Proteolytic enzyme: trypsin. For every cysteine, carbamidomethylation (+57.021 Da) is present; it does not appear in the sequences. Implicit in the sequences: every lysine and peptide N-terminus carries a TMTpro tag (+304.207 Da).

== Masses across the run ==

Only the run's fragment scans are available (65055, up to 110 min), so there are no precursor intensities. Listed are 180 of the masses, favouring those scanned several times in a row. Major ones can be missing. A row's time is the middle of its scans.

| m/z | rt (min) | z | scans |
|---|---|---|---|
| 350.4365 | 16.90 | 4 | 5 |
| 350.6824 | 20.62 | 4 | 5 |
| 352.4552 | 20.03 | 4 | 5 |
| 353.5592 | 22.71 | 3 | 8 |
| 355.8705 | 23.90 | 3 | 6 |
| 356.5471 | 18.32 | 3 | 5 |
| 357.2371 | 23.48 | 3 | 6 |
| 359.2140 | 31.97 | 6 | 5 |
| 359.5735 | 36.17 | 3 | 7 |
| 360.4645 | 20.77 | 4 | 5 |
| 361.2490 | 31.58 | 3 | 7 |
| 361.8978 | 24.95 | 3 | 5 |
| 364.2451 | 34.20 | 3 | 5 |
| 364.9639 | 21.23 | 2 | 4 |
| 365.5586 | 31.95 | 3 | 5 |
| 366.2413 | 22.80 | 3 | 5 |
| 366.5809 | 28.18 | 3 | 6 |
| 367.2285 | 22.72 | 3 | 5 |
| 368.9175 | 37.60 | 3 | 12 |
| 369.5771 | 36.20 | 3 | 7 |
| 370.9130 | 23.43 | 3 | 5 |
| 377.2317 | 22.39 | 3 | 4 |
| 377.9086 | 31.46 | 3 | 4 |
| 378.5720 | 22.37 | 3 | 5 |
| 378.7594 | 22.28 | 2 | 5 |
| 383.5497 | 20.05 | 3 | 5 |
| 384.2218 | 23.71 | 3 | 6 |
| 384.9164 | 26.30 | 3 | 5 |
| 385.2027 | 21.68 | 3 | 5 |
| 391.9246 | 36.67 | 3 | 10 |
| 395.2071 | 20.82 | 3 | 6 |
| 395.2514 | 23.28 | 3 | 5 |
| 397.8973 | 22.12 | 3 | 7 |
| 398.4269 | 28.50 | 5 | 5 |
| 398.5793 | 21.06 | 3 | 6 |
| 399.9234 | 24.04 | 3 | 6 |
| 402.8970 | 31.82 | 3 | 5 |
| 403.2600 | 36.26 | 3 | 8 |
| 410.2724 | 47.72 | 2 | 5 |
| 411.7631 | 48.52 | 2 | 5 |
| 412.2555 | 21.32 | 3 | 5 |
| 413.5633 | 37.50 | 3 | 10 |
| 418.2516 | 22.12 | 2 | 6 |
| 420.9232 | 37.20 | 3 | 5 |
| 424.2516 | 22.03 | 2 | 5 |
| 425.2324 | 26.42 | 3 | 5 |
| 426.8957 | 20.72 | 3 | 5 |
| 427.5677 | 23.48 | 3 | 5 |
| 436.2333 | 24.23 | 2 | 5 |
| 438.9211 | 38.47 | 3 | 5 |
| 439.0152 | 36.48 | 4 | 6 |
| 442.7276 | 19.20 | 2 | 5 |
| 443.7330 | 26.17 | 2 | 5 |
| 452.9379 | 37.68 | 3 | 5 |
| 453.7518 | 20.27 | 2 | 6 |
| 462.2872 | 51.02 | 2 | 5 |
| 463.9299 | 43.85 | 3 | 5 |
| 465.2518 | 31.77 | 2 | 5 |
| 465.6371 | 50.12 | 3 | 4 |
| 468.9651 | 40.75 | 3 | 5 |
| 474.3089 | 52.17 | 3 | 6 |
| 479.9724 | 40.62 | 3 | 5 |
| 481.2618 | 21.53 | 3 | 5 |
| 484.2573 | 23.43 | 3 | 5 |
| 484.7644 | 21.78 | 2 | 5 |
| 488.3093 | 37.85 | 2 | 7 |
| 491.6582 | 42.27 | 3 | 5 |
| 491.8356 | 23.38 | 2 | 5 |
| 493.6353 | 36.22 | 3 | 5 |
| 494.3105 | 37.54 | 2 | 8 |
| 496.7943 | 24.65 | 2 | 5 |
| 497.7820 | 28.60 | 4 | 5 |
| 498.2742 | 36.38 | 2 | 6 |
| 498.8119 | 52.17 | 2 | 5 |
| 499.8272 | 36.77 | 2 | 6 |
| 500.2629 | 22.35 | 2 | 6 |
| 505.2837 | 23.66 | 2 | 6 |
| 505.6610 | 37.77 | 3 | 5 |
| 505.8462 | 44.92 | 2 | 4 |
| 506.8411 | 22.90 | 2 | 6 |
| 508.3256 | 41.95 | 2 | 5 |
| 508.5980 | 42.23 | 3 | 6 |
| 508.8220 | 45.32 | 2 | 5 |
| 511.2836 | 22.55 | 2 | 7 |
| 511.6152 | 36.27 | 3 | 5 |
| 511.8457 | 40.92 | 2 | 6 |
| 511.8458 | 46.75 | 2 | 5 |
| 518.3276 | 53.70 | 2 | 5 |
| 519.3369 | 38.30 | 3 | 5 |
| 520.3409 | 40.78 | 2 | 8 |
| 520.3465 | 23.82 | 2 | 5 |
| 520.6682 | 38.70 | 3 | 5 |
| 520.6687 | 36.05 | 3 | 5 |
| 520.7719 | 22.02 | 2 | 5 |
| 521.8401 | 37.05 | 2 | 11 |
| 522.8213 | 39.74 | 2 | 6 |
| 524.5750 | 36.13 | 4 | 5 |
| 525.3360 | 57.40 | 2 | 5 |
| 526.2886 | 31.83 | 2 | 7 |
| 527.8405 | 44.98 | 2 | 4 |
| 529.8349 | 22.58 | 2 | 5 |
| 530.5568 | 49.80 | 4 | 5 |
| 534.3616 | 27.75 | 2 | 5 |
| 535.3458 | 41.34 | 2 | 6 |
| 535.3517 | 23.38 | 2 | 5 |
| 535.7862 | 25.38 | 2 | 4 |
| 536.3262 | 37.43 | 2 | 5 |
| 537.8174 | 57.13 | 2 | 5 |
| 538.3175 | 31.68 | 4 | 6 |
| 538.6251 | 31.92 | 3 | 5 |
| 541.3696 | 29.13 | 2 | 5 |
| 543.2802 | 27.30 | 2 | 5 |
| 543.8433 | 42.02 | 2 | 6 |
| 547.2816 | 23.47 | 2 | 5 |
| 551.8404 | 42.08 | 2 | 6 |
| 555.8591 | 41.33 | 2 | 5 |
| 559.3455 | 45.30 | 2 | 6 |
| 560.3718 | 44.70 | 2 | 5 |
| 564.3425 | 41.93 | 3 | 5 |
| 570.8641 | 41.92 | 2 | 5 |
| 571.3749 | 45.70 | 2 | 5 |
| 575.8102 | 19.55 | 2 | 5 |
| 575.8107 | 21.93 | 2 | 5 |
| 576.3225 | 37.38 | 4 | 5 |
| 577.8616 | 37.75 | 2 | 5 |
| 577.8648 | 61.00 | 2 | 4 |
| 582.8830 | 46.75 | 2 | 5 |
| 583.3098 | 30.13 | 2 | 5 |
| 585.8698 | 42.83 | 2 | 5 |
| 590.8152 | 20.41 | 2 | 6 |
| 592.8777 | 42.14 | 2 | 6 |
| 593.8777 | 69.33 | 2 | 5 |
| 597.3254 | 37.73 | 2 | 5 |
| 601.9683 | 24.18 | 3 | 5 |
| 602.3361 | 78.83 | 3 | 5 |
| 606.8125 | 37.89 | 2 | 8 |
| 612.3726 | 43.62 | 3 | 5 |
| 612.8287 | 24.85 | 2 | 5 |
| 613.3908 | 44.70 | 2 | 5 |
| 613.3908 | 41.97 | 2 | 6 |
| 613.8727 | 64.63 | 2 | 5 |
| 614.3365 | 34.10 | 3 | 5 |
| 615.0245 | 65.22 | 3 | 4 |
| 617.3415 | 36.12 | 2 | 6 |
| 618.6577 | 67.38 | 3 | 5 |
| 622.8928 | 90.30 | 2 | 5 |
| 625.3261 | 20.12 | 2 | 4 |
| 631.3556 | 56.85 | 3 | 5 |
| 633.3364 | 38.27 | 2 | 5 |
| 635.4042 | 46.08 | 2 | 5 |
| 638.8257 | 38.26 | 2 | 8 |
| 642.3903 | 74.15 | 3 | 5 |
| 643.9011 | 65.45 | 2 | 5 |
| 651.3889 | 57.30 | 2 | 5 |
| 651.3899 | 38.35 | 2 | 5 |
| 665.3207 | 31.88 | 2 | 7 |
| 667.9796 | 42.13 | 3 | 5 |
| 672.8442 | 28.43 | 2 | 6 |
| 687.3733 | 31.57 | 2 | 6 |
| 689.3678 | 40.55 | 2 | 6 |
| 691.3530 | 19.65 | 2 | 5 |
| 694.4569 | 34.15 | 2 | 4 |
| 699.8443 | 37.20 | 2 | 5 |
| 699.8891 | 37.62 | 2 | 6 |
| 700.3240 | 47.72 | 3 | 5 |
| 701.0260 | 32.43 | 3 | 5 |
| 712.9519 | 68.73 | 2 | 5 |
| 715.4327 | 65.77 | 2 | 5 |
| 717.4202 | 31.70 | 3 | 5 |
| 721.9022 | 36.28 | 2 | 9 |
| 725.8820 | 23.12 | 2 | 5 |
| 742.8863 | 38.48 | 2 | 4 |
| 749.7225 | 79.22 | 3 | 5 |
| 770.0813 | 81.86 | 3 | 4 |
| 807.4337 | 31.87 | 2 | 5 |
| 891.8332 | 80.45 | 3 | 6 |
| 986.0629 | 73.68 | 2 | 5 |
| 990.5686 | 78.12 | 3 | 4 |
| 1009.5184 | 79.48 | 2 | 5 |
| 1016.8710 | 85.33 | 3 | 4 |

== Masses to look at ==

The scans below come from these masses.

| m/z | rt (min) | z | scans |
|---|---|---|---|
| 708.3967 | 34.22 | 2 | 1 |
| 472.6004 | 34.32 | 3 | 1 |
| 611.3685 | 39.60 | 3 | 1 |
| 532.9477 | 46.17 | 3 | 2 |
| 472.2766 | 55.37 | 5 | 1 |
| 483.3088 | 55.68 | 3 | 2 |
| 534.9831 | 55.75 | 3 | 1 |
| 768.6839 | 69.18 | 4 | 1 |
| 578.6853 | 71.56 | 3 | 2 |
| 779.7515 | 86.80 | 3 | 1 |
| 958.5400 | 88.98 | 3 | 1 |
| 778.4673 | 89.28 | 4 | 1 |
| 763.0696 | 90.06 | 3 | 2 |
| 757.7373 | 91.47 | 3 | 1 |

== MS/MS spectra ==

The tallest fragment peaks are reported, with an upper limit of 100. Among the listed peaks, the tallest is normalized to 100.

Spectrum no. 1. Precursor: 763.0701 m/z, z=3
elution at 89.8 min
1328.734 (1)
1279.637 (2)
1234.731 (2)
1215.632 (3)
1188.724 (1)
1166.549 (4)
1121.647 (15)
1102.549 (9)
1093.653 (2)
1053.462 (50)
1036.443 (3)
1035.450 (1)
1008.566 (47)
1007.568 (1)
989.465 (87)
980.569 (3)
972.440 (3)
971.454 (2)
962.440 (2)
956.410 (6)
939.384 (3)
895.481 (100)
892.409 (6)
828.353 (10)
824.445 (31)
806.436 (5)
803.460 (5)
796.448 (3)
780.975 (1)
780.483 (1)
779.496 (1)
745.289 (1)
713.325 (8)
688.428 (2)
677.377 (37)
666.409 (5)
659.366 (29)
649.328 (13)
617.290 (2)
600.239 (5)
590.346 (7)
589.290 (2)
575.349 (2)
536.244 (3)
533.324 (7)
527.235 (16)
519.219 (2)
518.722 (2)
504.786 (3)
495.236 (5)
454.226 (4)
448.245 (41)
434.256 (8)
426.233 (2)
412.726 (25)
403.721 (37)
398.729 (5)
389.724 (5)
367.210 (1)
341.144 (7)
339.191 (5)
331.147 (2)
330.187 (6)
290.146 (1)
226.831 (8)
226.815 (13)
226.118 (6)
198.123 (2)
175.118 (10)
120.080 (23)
Proposed peptide: EVGSFALLIPQDLYM(ox)DR
Confidence: very high
Annotated peaks:
175.118,y1
290.146,y2
600.239,y4
713.325,y5
828.353,y6
956.410,y7
1053.462,y8
527.235,y8^2
1166.549,y9
1279.637,y10
434.256,b1
533.324,b2
590.346,b3
677.377,b4
824.445,b5
895.481,b6
1008.566,b7
1121.647,b8
1234.731,b9
536.244,y4-CH4SO
649.328,y5-CH4SO
892.409,y7-CH4SO
939.384,y7-NH3
989.465,y8-CH4SO
1035.450,y8-H2O
1036.443,y8-NH3
495.236,y8-CH4SO^2
518.722,y8-NH3^2
1102.549,y9-CH4SO
1215.632,y10-CH4SO
659.366,b4-H2O
806.436,b5-H2O
796.448,a5
980.569,a7
1093.653,a8
198.123,internal PQ-CO
226.118,internal PQ
341.144,internal PQD
454.226,internal IPQD
617.290,internal PQDLY
120.080,F immonium
519.219,y8-NH3^2 isotope

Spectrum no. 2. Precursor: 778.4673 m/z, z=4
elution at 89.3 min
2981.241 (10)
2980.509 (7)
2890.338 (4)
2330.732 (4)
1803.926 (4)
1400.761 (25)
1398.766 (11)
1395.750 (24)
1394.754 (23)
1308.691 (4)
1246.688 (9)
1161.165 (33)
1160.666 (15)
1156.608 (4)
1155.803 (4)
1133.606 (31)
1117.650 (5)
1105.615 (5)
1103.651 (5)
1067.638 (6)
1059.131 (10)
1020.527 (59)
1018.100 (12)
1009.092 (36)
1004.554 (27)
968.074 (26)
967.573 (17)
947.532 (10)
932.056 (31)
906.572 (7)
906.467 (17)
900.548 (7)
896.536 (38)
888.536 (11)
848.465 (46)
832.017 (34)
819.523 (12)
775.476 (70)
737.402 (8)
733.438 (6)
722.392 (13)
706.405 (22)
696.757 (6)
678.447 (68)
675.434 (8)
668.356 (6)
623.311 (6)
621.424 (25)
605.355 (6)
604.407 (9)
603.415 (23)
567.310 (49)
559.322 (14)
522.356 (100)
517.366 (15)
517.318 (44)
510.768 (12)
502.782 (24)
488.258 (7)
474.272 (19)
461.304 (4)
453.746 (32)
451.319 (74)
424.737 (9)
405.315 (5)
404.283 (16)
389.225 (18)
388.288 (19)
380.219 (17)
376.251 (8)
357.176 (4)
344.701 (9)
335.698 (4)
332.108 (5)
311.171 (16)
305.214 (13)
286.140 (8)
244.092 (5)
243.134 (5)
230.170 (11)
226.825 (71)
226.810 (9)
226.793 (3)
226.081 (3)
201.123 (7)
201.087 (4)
Proposed peptide: VISEDVGLKLEAATVADLGVAK
Confidence: very high
Annotated peaks:
451.319,y1
522.356,y2
621.424,y3
678.447,y4
404.283,b1
517.366,b2
733.438,b4
848.465,b5
947.532,b6
1004.554,b7
1117.650,b8
775.476,b9^2
832.017,b10^2
896.536,b11^2
932.056,b12^2
967.573,b13^2
1018.100,b14^2
1067.638,b15^2
1160.666,b17^2
603.415,y3-H2O
888.536,y6-H2O
1009.092,b14-H2O^2
1059.131,b15-NH3^2
201.087,internal EA
201.123,internal IS
243.134,internal LE
286.140,internal VAD
332.108,internal SED
357.176,internal ADLG
675.434,internal KLE
305.214,intact tag
968.074,b13^2 isotope
1161.165,b17^2 isotope

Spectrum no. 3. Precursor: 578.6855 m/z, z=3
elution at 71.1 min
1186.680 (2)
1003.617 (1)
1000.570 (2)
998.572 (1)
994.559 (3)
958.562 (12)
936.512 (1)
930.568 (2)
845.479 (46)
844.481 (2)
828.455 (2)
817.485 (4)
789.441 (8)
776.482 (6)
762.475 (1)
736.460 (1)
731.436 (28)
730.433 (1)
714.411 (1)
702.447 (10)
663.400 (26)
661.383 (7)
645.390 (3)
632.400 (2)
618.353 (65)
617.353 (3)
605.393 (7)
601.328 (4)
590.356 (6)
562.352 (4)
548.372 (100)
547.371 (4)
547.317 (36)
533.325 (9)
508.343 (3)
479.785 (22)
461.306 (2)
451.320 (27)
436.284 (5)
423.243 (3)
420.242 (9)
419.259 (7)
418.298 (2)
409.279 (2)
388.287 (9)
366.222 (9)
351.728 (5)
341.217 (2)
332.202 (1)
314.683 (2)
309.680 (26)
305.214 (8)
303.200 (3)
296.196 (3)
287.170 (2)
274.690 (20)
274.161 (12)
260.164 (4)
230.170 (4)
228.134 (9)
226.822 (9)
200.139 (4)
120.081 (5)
Proposed peptide: NQALNLIDPK
Confidence: very high
Annotated peaks:
451.320,y1
548.372,y2
274.690,y2^2
663.400,y3
332.202,y3^2
776.482,y4
1003.617,y6
419.259,b1
547.317,b2
618.353,b3
731.436,b4
845.479,b5
958.562,b6
1186.680,b8
645.390,y3-H2O
436.284,y5-H2O^2
601.328,b3-NH3
714.411,b4-NH3
828.455,b5-NH3
590.356,a3
817.485,a5
930.568,a6
200.139,internal LN-CO
228.134,internal LN
341.217,internal LNL
305.214,intact tag

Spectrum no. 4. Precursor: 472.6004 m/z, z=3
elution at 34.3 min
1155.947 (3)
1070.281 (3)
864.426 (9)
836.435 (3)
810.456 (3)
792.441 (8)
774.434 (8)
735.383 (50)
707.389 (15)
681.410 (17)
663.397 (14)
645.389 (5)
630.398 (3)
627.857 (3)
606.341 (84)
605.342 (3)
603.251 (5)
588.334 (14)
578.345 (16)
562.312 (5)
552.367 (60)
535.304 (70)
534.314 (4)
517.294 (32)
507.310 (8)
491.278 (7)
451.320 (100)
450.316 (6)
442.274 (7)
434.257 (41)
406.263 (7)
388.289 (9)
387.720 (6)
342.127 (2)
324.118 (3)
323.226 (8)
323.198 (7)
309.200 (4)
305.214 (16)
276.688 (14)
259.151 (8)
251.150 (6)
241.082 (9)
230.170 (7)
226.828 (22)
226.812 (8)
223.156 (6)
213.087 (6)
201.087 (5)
Proposed peptide: ETAEETK
Confidence: very high
Annotated peaks:
451.320,y1
552.367,y2
276.688,y2^2
681.410,y3
810.456,y4
434.257,b1
535.304,b2
606.341,b3
735.383,b4
864.426,b5
663.397,y3-H2O
792.441,y4-H2O
517.294,b2-H2O
588.334,b3-H2O
406.263,a1
507.310,a2
578.345,a3
707.389,a4
836.435,a5
201.087,internal AE
305.214,intact tag

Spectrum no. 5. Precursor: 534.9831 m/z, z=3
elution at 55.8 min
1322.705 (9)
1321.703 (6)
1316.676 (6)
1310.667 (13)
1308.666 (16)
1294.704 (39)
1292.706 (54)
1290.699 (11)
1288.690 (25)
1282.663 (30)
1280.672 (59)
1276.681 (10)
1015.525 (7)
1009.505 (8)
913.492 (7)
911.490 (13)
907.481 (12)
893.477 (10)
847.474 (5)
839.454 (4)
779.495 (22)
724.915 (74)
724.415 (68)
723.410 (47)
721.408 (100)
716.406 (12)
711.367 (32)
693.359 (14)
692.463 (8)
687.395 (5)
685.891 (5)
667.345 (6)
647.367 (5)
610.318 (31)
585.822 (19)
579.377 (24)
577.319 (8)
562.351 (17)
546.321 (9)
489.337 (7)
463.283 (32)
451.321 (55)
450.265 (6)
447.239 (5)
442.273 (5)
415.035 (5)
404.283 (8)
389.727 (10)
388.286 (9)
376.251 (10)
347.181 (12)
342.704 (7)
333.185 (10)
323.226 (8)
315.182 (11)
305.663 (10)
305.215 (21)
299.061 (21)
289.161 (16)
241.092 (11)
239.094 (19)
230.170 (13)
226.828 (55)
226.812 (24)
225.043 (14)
Proposed peptide: SAM(ox)TISLQK
Confidence: very high
Annotated peaks:
451.321,y1
579.377,y2
692.463,y3
779.495,y4
463.283,b2
610.318,b3
711.367,b4
911.490,b6
562.351,y2-NH3
546.321,b3-CH4SO
647.367,b4-CH4SO
693.359,b4-H2O
893.477,b6-H2O
305.215,intact tag

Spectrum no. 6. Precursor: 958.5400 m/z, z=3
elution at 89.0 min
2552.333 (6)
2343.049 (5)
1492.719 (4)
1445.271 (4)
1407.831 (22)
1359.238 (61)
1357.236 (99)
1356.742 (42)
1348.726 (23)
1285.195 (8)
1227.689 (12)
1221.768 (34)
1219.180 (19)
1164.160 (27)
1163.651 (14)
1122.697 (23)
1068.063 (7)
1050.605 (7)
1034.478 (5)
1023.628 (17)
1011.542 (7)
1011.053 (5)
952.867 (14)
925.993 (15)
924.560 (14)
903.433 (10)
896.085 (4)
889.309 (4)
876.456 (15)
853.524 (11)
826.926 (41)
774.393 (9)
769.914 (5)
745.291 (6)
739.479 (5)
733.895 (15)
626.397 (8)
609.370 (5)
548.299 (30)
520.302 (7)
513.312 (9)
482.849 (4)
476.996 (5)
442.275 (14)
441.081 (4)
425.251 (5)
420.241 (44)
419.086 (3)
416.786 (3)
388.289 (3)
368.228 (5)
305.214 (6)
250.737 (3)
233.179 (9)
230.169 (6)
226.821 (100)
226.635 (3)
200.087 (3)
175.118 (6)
Proposed peptide: DQPEEMKADVVVANILAGPLR
Confidence: very high
Annotated peaks:
175.118,y1
442.275,y4
513.312,y5
626.397,y6
739.479,y7
853.524,y8
924.560,y9
1023.628,y10
1122.697,y11
1221.768,y12
1407.831,y14
1050.605,y17^2
1163.651,y19^2
1227.689,y20^2
420.241,b1
548.299,b2
774.393,b4
903.433,b5
1034.478,b6
733.895,b7^2
826.926,b9^2
876.456,b10^2
925.993,b11^2
1011.053,b13^2
1068.063,b14^2
368.228,y3-NH3
425.251,y4-NH3
609.370,y6-NH3
1219.180,y20-NH3^2
1285.195,b19-NH3^2
520.302,a2
952.867,p-NH3^3
305.214,intact tag
1164.160,y19^2 isotope

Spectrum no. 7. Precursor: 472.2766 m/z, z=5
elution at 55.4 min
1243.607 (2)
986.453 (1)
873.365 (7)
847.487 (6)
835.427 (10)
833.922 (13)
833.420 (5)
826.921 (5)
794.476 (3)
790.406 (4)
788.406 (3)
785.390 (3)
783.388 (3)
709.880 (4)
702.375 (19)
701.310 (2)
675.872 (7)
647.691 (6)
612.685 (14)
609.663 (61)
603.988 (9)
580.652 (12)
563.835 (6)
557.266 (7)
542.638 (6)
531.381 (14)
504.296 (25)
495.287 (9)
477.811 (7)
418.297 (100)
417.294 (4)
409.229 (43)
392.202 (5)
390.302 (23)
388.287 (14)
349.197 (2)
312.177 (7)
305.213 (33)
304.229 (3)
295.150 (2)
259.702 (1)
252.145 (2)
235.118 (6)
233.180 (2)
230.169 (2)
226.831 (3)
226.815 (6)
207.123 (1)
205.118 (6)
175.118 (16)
Proposed peptide: LISNDLRDGDKLPHR
Confidence: very high
Annotated peaks:
175.118,y1
312.177,y2
409.229,y3
205.118,y3^2
477.811,y5^2
563.835,y7^2
504.296,y10^3
542.638,y11^3
580.652,y12^3
609.663,y13^3
418.297,b1
531.381,b2
847.487,b5
702.375,b10^2
612.685,b11^3
295.150,y2-NH3
392.202,y3-NH3
390.302,a1
207.123,internal PH-CO
235.118,internal PH
305.213,intact tag

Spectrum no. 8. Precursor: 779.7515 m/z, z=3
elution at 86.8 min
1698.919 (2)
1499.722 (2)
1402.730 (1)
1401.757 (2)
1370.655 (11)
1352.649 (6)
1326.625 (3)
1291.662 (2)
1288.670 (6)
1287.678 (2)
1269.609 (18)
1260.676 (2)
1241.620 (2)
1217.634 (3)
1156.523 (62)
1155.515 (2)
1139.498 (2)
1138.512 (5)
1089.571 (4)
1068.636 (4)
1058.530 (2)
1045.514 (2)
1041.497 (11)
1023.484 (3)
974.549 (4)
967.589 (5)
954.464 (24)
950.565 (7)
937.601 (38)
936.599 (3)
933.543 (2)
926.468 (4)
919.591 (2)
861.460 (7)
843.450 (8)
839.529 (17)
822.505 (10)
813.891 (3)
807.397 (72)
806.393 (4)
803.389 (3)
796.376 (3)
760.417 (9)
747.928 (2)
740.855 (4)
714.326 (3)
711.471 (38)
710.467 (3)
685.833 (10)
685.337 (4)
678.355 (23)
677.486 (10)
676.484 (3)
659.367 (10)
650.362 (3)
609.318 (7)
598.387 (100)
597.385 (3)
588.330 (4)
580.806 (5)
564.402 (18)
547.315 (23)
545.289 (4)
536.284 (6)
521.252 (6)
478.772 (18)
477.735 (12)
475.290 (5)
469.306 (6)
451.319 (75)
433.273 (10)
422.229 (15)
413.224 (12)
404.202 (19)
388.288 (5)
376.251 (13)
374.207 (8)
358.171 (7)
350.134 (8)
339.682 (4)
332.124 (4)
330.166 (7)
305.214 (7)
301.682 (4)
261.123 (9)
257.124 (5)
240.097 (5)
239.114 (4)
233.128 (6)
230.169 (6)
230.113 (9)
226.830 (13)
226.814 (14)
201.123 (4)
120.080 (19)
Proposed peptide: QNMEFSDLTQQLFK
Confidence: very high
Annotated peaks:
451.319,y1
598.387,y2
711.471,y3
839.529,y4
967.589,y5
1068.636,y6
433.273,b1
547.315,b2
678.355,b3
807.397,b4
954.464,b5
1041.497,b6
1156.523,b7
1269.609,b8
1370.655,b9
822.505,y4-NH3
950.565,y5-NH3
1023.484,b6-H2O
1138.512,b7-H2O
1139.498,b7-NH3
1352.649,b9-H2O
650.362,a3
926.468,a5
1241.620,a8
230.113,internal TQ
257.124,internal QQ
330.166,internal DLT
332.124,internal FSD-H2O
350.134,internal FSD
358.171,internal TQQ
120.080,F immonium
305.214,intact tag

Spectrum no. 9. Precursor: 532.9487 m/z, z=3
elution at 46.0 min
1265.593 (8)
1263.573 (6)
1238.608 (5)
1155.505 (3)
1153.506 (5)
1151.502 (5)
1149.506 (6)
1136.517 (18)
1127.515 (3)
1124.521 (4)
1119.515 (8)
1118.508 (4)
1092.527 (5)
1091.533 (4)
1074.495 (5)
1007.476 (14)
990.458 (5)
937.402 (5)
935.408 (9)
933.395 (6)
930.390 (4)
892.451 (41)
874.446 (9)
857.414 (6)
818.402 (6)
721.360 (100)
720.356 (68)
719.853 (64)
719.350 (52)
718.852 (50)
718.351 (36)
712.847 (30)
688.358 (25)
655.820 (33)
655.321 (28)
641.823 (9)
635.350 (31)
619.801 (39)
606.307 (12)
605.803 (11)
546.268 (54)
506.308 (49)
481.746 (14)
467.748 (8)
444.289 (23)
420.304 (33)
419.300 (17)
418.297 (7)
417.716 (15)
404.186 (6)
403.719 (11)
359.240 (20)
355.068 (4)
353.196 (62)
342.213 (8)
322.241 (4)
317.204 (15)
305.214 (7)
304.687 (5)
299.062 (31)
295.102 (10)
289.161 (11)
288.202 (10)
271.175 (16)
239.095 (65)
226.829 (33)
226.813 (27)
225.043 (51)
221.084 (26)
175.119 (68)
Proposed peptide: REDEQEFALR
Confidence: very high
Annotated peaks:
175.119,y1
288.202,y2
359.240,y3
506.308,y4
635.350,y5
892.451,y7
1007.476,y8
1136.517,y9
353.196,b3^2
417.716,b4^2
481.746,b5^2
1091.533,b6
546.268,b6^2
619.801,b7^2
655.321,b8^2
271.175,y2-NH3
342.213,y3-NH3
874.446,y7-H2O
990.458,y8-NH3
1118.508,y9-H2O
688.358,b3-NH3
1074.495,b6-NH3
305.214,intact tag
655.820,b8^2 isotope
1092.527,b6 isotope

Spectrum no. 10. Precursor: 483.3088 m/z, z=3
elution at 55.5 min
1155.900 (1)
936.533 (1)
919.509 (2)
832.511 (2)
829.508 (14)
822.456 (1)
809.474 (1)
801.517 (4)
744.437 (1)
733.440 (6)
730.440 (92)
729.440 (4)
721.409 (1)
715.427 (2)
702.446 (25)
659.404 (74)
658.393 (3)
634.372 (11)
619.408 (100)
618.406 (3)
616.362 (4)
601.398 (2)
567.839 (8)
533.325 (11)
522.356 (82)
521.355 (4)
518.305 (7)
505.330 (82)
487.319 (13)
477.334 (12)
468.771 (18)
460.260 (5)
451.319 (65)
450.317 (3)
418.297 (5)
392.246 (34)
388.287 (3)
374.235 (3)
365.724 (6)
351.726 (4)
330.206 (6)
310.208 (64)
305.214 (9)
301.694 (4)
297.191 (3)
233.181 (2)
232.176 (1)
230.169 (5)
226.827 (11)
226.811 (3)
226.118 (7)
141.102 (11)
Proposed peptide: SIPGAVPAK
Confidence: very high
Annotated peaks:
451.319,y1
522.356,y2
619.408,y3
310.208,y3^2
392.246,b1
505.330,b2
659.404,b4
730.440,b5
829.508,b6
601.398,y3-H2O
301.694,y3-NH3^2
487.319,b2-H2O
477.334,a2
702.446,a5
801.517,a6
226.118,internal PGA
305.214,intact tag

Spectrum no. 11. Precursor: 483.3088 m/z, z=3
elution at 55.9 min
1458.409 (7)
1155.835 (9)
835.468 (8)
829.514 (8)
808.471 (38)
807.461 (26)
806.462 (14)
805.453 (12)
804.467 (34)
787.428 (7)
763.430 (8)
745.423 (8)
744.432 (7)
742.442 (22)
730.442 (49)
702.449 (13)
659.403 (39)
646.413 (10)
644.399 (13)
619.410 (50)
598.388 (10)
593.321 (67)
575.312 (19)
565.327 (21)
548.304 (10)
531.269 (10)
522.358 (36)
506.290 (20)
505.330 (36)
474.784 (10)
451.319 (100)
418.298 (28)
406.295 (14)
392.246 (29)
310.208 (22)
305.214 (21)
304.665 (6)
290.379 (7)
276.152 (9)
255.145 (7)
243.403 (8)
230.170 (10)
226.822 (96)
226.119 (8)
The same precursor as scan 10 and at about the same time. Shared peaks include scan 10's b2, b4, b5, b6, y1, y2, y3 and y3^2.
Proposed peptide: SIPGAVPAK
Confidence: very high
Annotated peaks:
451.319,y1
522.358,y2
619.410,y3
310.208,y3^2
392.246,b1
505.330,b2
659.403,b4
730.442,b5
829.514,b6
702.449,a5
226.119,internal PGA
305.214,intact tag

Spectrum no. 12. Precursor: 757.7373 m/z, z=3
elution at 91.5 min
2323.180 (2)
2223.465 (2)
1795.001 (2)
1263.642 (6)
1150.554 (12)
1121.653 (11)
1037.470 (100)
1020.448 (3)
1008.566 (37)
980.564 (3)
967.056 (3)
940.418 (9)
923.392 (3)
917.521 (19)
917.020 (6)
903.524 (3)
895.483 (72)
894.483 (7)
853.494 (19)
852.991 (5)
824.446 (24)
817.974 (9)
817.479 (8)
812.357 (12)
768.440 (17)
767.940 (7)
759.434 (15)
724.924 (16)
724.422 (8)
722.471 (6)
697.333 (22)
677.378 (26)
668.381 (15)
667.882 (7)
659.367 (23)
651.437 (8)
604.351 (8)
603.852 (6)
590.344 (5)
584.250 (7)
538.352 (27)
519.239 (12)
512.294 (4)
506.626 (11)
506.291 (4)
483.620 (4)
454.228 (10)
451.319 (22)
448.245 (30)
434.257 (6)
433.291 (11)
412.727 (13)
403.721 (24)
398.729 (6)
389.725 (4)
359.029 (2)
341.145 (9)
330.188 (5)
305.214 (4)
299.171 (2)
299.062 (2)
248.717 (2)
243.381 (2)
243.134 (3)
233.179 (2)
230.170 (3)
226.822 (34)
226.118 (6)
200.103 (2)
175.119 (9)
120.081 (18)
Relative to scan 1, this peptide measures about 16.00 Da lighter. Recurring here: scan 1's b1, b3, b4, b5, b6, b7, b8 and y1. Moved by the same mass: that scan's y4 to 584.250, y5 to 697.333, y6 to 812.357, y7 to 940.418, y8 to 1037.470.
Proposed peptide: EVGSFALLIPQDLYMDR
Confidence: very high
Annotated peaks:
175.119,y1
584.250,y4
697.333,y5
812.357,y6
940.418,y7
1037.470,y8
519.239,y8^2
1150.554,y9
1263.642,y10
434.257,b1
590.344,b3
677.378,b4
824.446,b5
895.483,b6
1008.566,b7
1121.653,b8
923.392,y7-NH3
1020.448,y8-NH3
659.367,b4-H2O
226.118,internal PQ
341.145,internal PQD
454.228,internal IPQD
120.081,F immonium
305.214,intact tag

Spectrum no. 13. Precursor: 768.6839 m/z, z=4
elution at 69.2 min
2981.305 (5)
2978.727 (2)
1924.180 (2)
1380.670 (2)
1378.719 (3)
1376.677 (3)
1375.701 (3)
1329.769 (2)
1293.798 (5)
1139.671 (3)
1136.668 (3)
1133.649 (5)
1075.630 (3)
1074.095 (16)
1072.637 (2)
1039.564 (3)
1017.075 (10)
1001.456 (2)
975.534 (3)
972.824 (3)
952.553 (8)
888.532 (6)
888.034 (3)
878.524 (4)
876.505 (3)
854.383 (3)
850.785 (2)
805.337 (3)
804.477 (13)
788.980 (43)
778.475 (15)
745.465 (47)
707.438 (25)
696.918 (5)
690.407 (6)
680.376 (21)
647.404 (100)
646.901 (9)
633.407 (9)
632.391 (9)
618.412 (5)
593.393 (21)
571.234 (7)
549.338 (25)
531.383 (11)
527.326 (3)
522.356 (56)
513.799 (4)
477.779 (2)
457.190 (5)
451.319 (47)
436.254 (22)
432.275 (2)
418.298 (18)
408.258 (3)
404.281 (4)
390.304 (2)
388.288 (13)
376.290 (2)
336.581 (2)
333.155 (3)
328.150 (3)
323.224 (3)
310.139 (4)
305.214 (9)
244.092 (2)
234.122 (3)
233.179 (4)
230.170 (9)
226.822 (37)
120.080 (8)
Proposed peptide: LISADGKPVSPTEENFANAAK
Confidence: very high
Annotated peaks:
451.319,y1
522.356,y2
593.393,y3
707.438,y4
778.475,y5
418.298,b1
531.383,b2
618.412,b3
804.477,b5
1293.798,b7
647.404,b7^2
745.465,b9^2
788.980,b10^2
888.034,b12^2
952.553,b13^2
1017.075,b14^2
1074.095,b15^2
690.407,y4-NH3
390.304,a1
244.092,internal EN
310.139,internal PTE-H2O
328.150,internal PTE
333.155,internal NFA
457.190,internal PTEE
571.234,internal PTEEN
120.080,F immonium
305.214,intact tag
888.532,b12^2 isotope

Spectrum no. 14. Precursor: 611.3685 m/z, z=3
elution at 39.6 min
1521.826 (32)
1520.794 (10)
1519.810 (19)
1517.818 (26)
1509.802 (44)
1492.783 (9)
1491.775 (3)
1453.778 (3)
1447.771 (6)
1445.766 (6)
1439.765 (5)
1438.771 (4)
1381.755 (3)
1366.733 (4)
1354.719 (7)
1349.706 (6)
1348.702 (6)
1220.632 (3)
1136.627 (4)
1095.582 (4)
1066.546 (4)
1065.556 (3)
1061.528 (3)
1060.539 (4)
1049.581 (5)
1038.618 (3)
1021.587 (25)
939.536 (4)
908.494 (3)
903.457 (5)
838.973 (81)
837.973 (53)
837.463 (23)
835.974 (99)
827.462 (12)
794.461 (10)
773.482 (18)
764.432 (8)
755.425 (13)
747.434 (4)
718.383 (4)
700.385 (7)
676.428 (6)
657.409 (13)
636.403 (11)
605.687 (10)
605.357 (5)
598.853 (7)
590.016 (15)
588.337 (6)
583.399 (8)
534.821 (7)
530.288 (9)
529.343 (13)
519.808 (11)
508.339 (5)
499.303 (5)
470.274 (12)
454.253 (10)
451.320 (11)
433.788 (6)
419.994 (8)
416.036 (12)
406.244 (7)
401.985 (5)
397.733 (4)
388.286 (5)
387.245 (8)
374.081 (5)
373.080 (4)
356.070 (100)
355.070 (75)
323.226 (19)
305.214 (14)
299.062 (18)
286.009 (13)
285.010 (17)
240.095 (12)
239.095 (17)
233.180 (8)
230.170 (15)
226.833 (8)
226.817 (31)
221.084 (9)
Proposed peptide: KEMAQGQK
Confidence: high
Annotated peaks:
451.320,y1
636.403,y3
1095.582,y7
433.788,b2^2
499.303,b3^2
534.821,b4^2
598.853,b5^2
747.434,y4-NH3
605.357,p-H2O^3
605.687,p-NH3^3
305.214,intact tag

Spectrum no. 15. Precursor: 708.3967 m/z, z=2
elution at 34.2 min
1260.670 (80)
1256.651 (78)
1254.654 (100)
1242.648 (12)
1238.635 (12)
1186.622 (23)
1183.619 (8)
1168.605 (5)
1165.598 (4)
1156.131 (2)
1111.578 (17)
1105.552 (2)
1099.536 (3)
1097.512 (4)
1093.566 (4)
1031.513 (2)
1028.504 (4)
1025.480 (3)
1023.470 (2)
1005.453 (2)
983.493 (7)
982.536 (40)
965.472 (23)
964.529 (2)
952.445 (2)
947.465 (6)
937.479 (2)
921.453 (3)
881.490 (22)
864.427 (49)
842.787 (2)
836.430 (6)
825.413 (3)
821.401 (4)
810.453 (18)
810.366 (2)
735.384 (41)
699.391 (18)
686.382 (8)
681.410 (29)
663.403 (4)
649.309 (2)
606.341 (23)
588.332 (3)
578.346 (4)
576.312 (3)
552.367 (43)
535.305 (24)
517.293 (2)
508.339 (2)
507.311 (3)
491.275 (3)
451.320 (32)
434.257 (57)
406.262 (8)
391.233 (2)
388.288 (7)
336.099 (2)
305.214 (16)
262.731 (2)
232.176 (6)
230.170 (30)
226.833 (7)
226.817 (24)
Same neutral mass as scan 4, in a different charge state and at about the same time. Recurring here: scan 4's b2, b3, b4, b5, y1, y2, y3 and y4.
Proposed peptide: ETAEETK
Confidence: very high
Annotated peaks:
451.320,y1
552.367,y2
681.410,y3
810.453,y4
881.490,y5
982.536,y6
434.257,b1
535.305,b2
606.341,b3
735.384,b4
864.427,b5
965.472,b6
663.403,y3-H2O
964.529,y6-H2O
517.293,b2-H2O
588.332,b3-H2O
947.465,b6-H2O
406.262,a1
507.311,a2
578.346,a3
836.430,a5
937.479,a6
699.391,p-H2O^2
305.214,intact tag

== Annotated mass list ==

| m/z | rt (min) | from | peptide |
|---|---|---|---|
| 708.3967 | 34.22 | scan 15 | ETAEETK |
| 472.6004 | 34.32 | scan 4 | ETAEETK |
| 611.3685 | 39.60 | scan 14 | KEMAQGQK |
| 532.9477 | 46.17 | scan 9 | REDEQEFALR |
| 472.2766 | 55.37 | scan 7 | LISNDLRDGDKLPHR |
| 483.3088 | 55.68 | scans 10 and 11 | SIPGAVPAK |
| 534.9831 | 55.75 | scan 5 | SAM(ox)TISLQK |
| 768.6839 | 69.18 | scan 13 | LISADGKPVSPTEENFANAAK |
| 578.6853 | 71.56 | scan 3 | NQALNLIDPK |
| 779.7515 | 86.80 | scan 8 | QNMEFSDLTQQLFK |
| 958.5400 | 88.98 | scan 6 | DQPEEMKADVVVANILAGPLR |
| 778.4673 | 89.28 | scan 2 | VISEDVGLKLEAATVADLGVAK |
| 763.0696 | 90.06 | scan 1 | EVGSFALLIPQDLYM(ox)DR |
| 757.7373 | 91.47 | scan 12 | EVGSFALLIPQDLYMDR |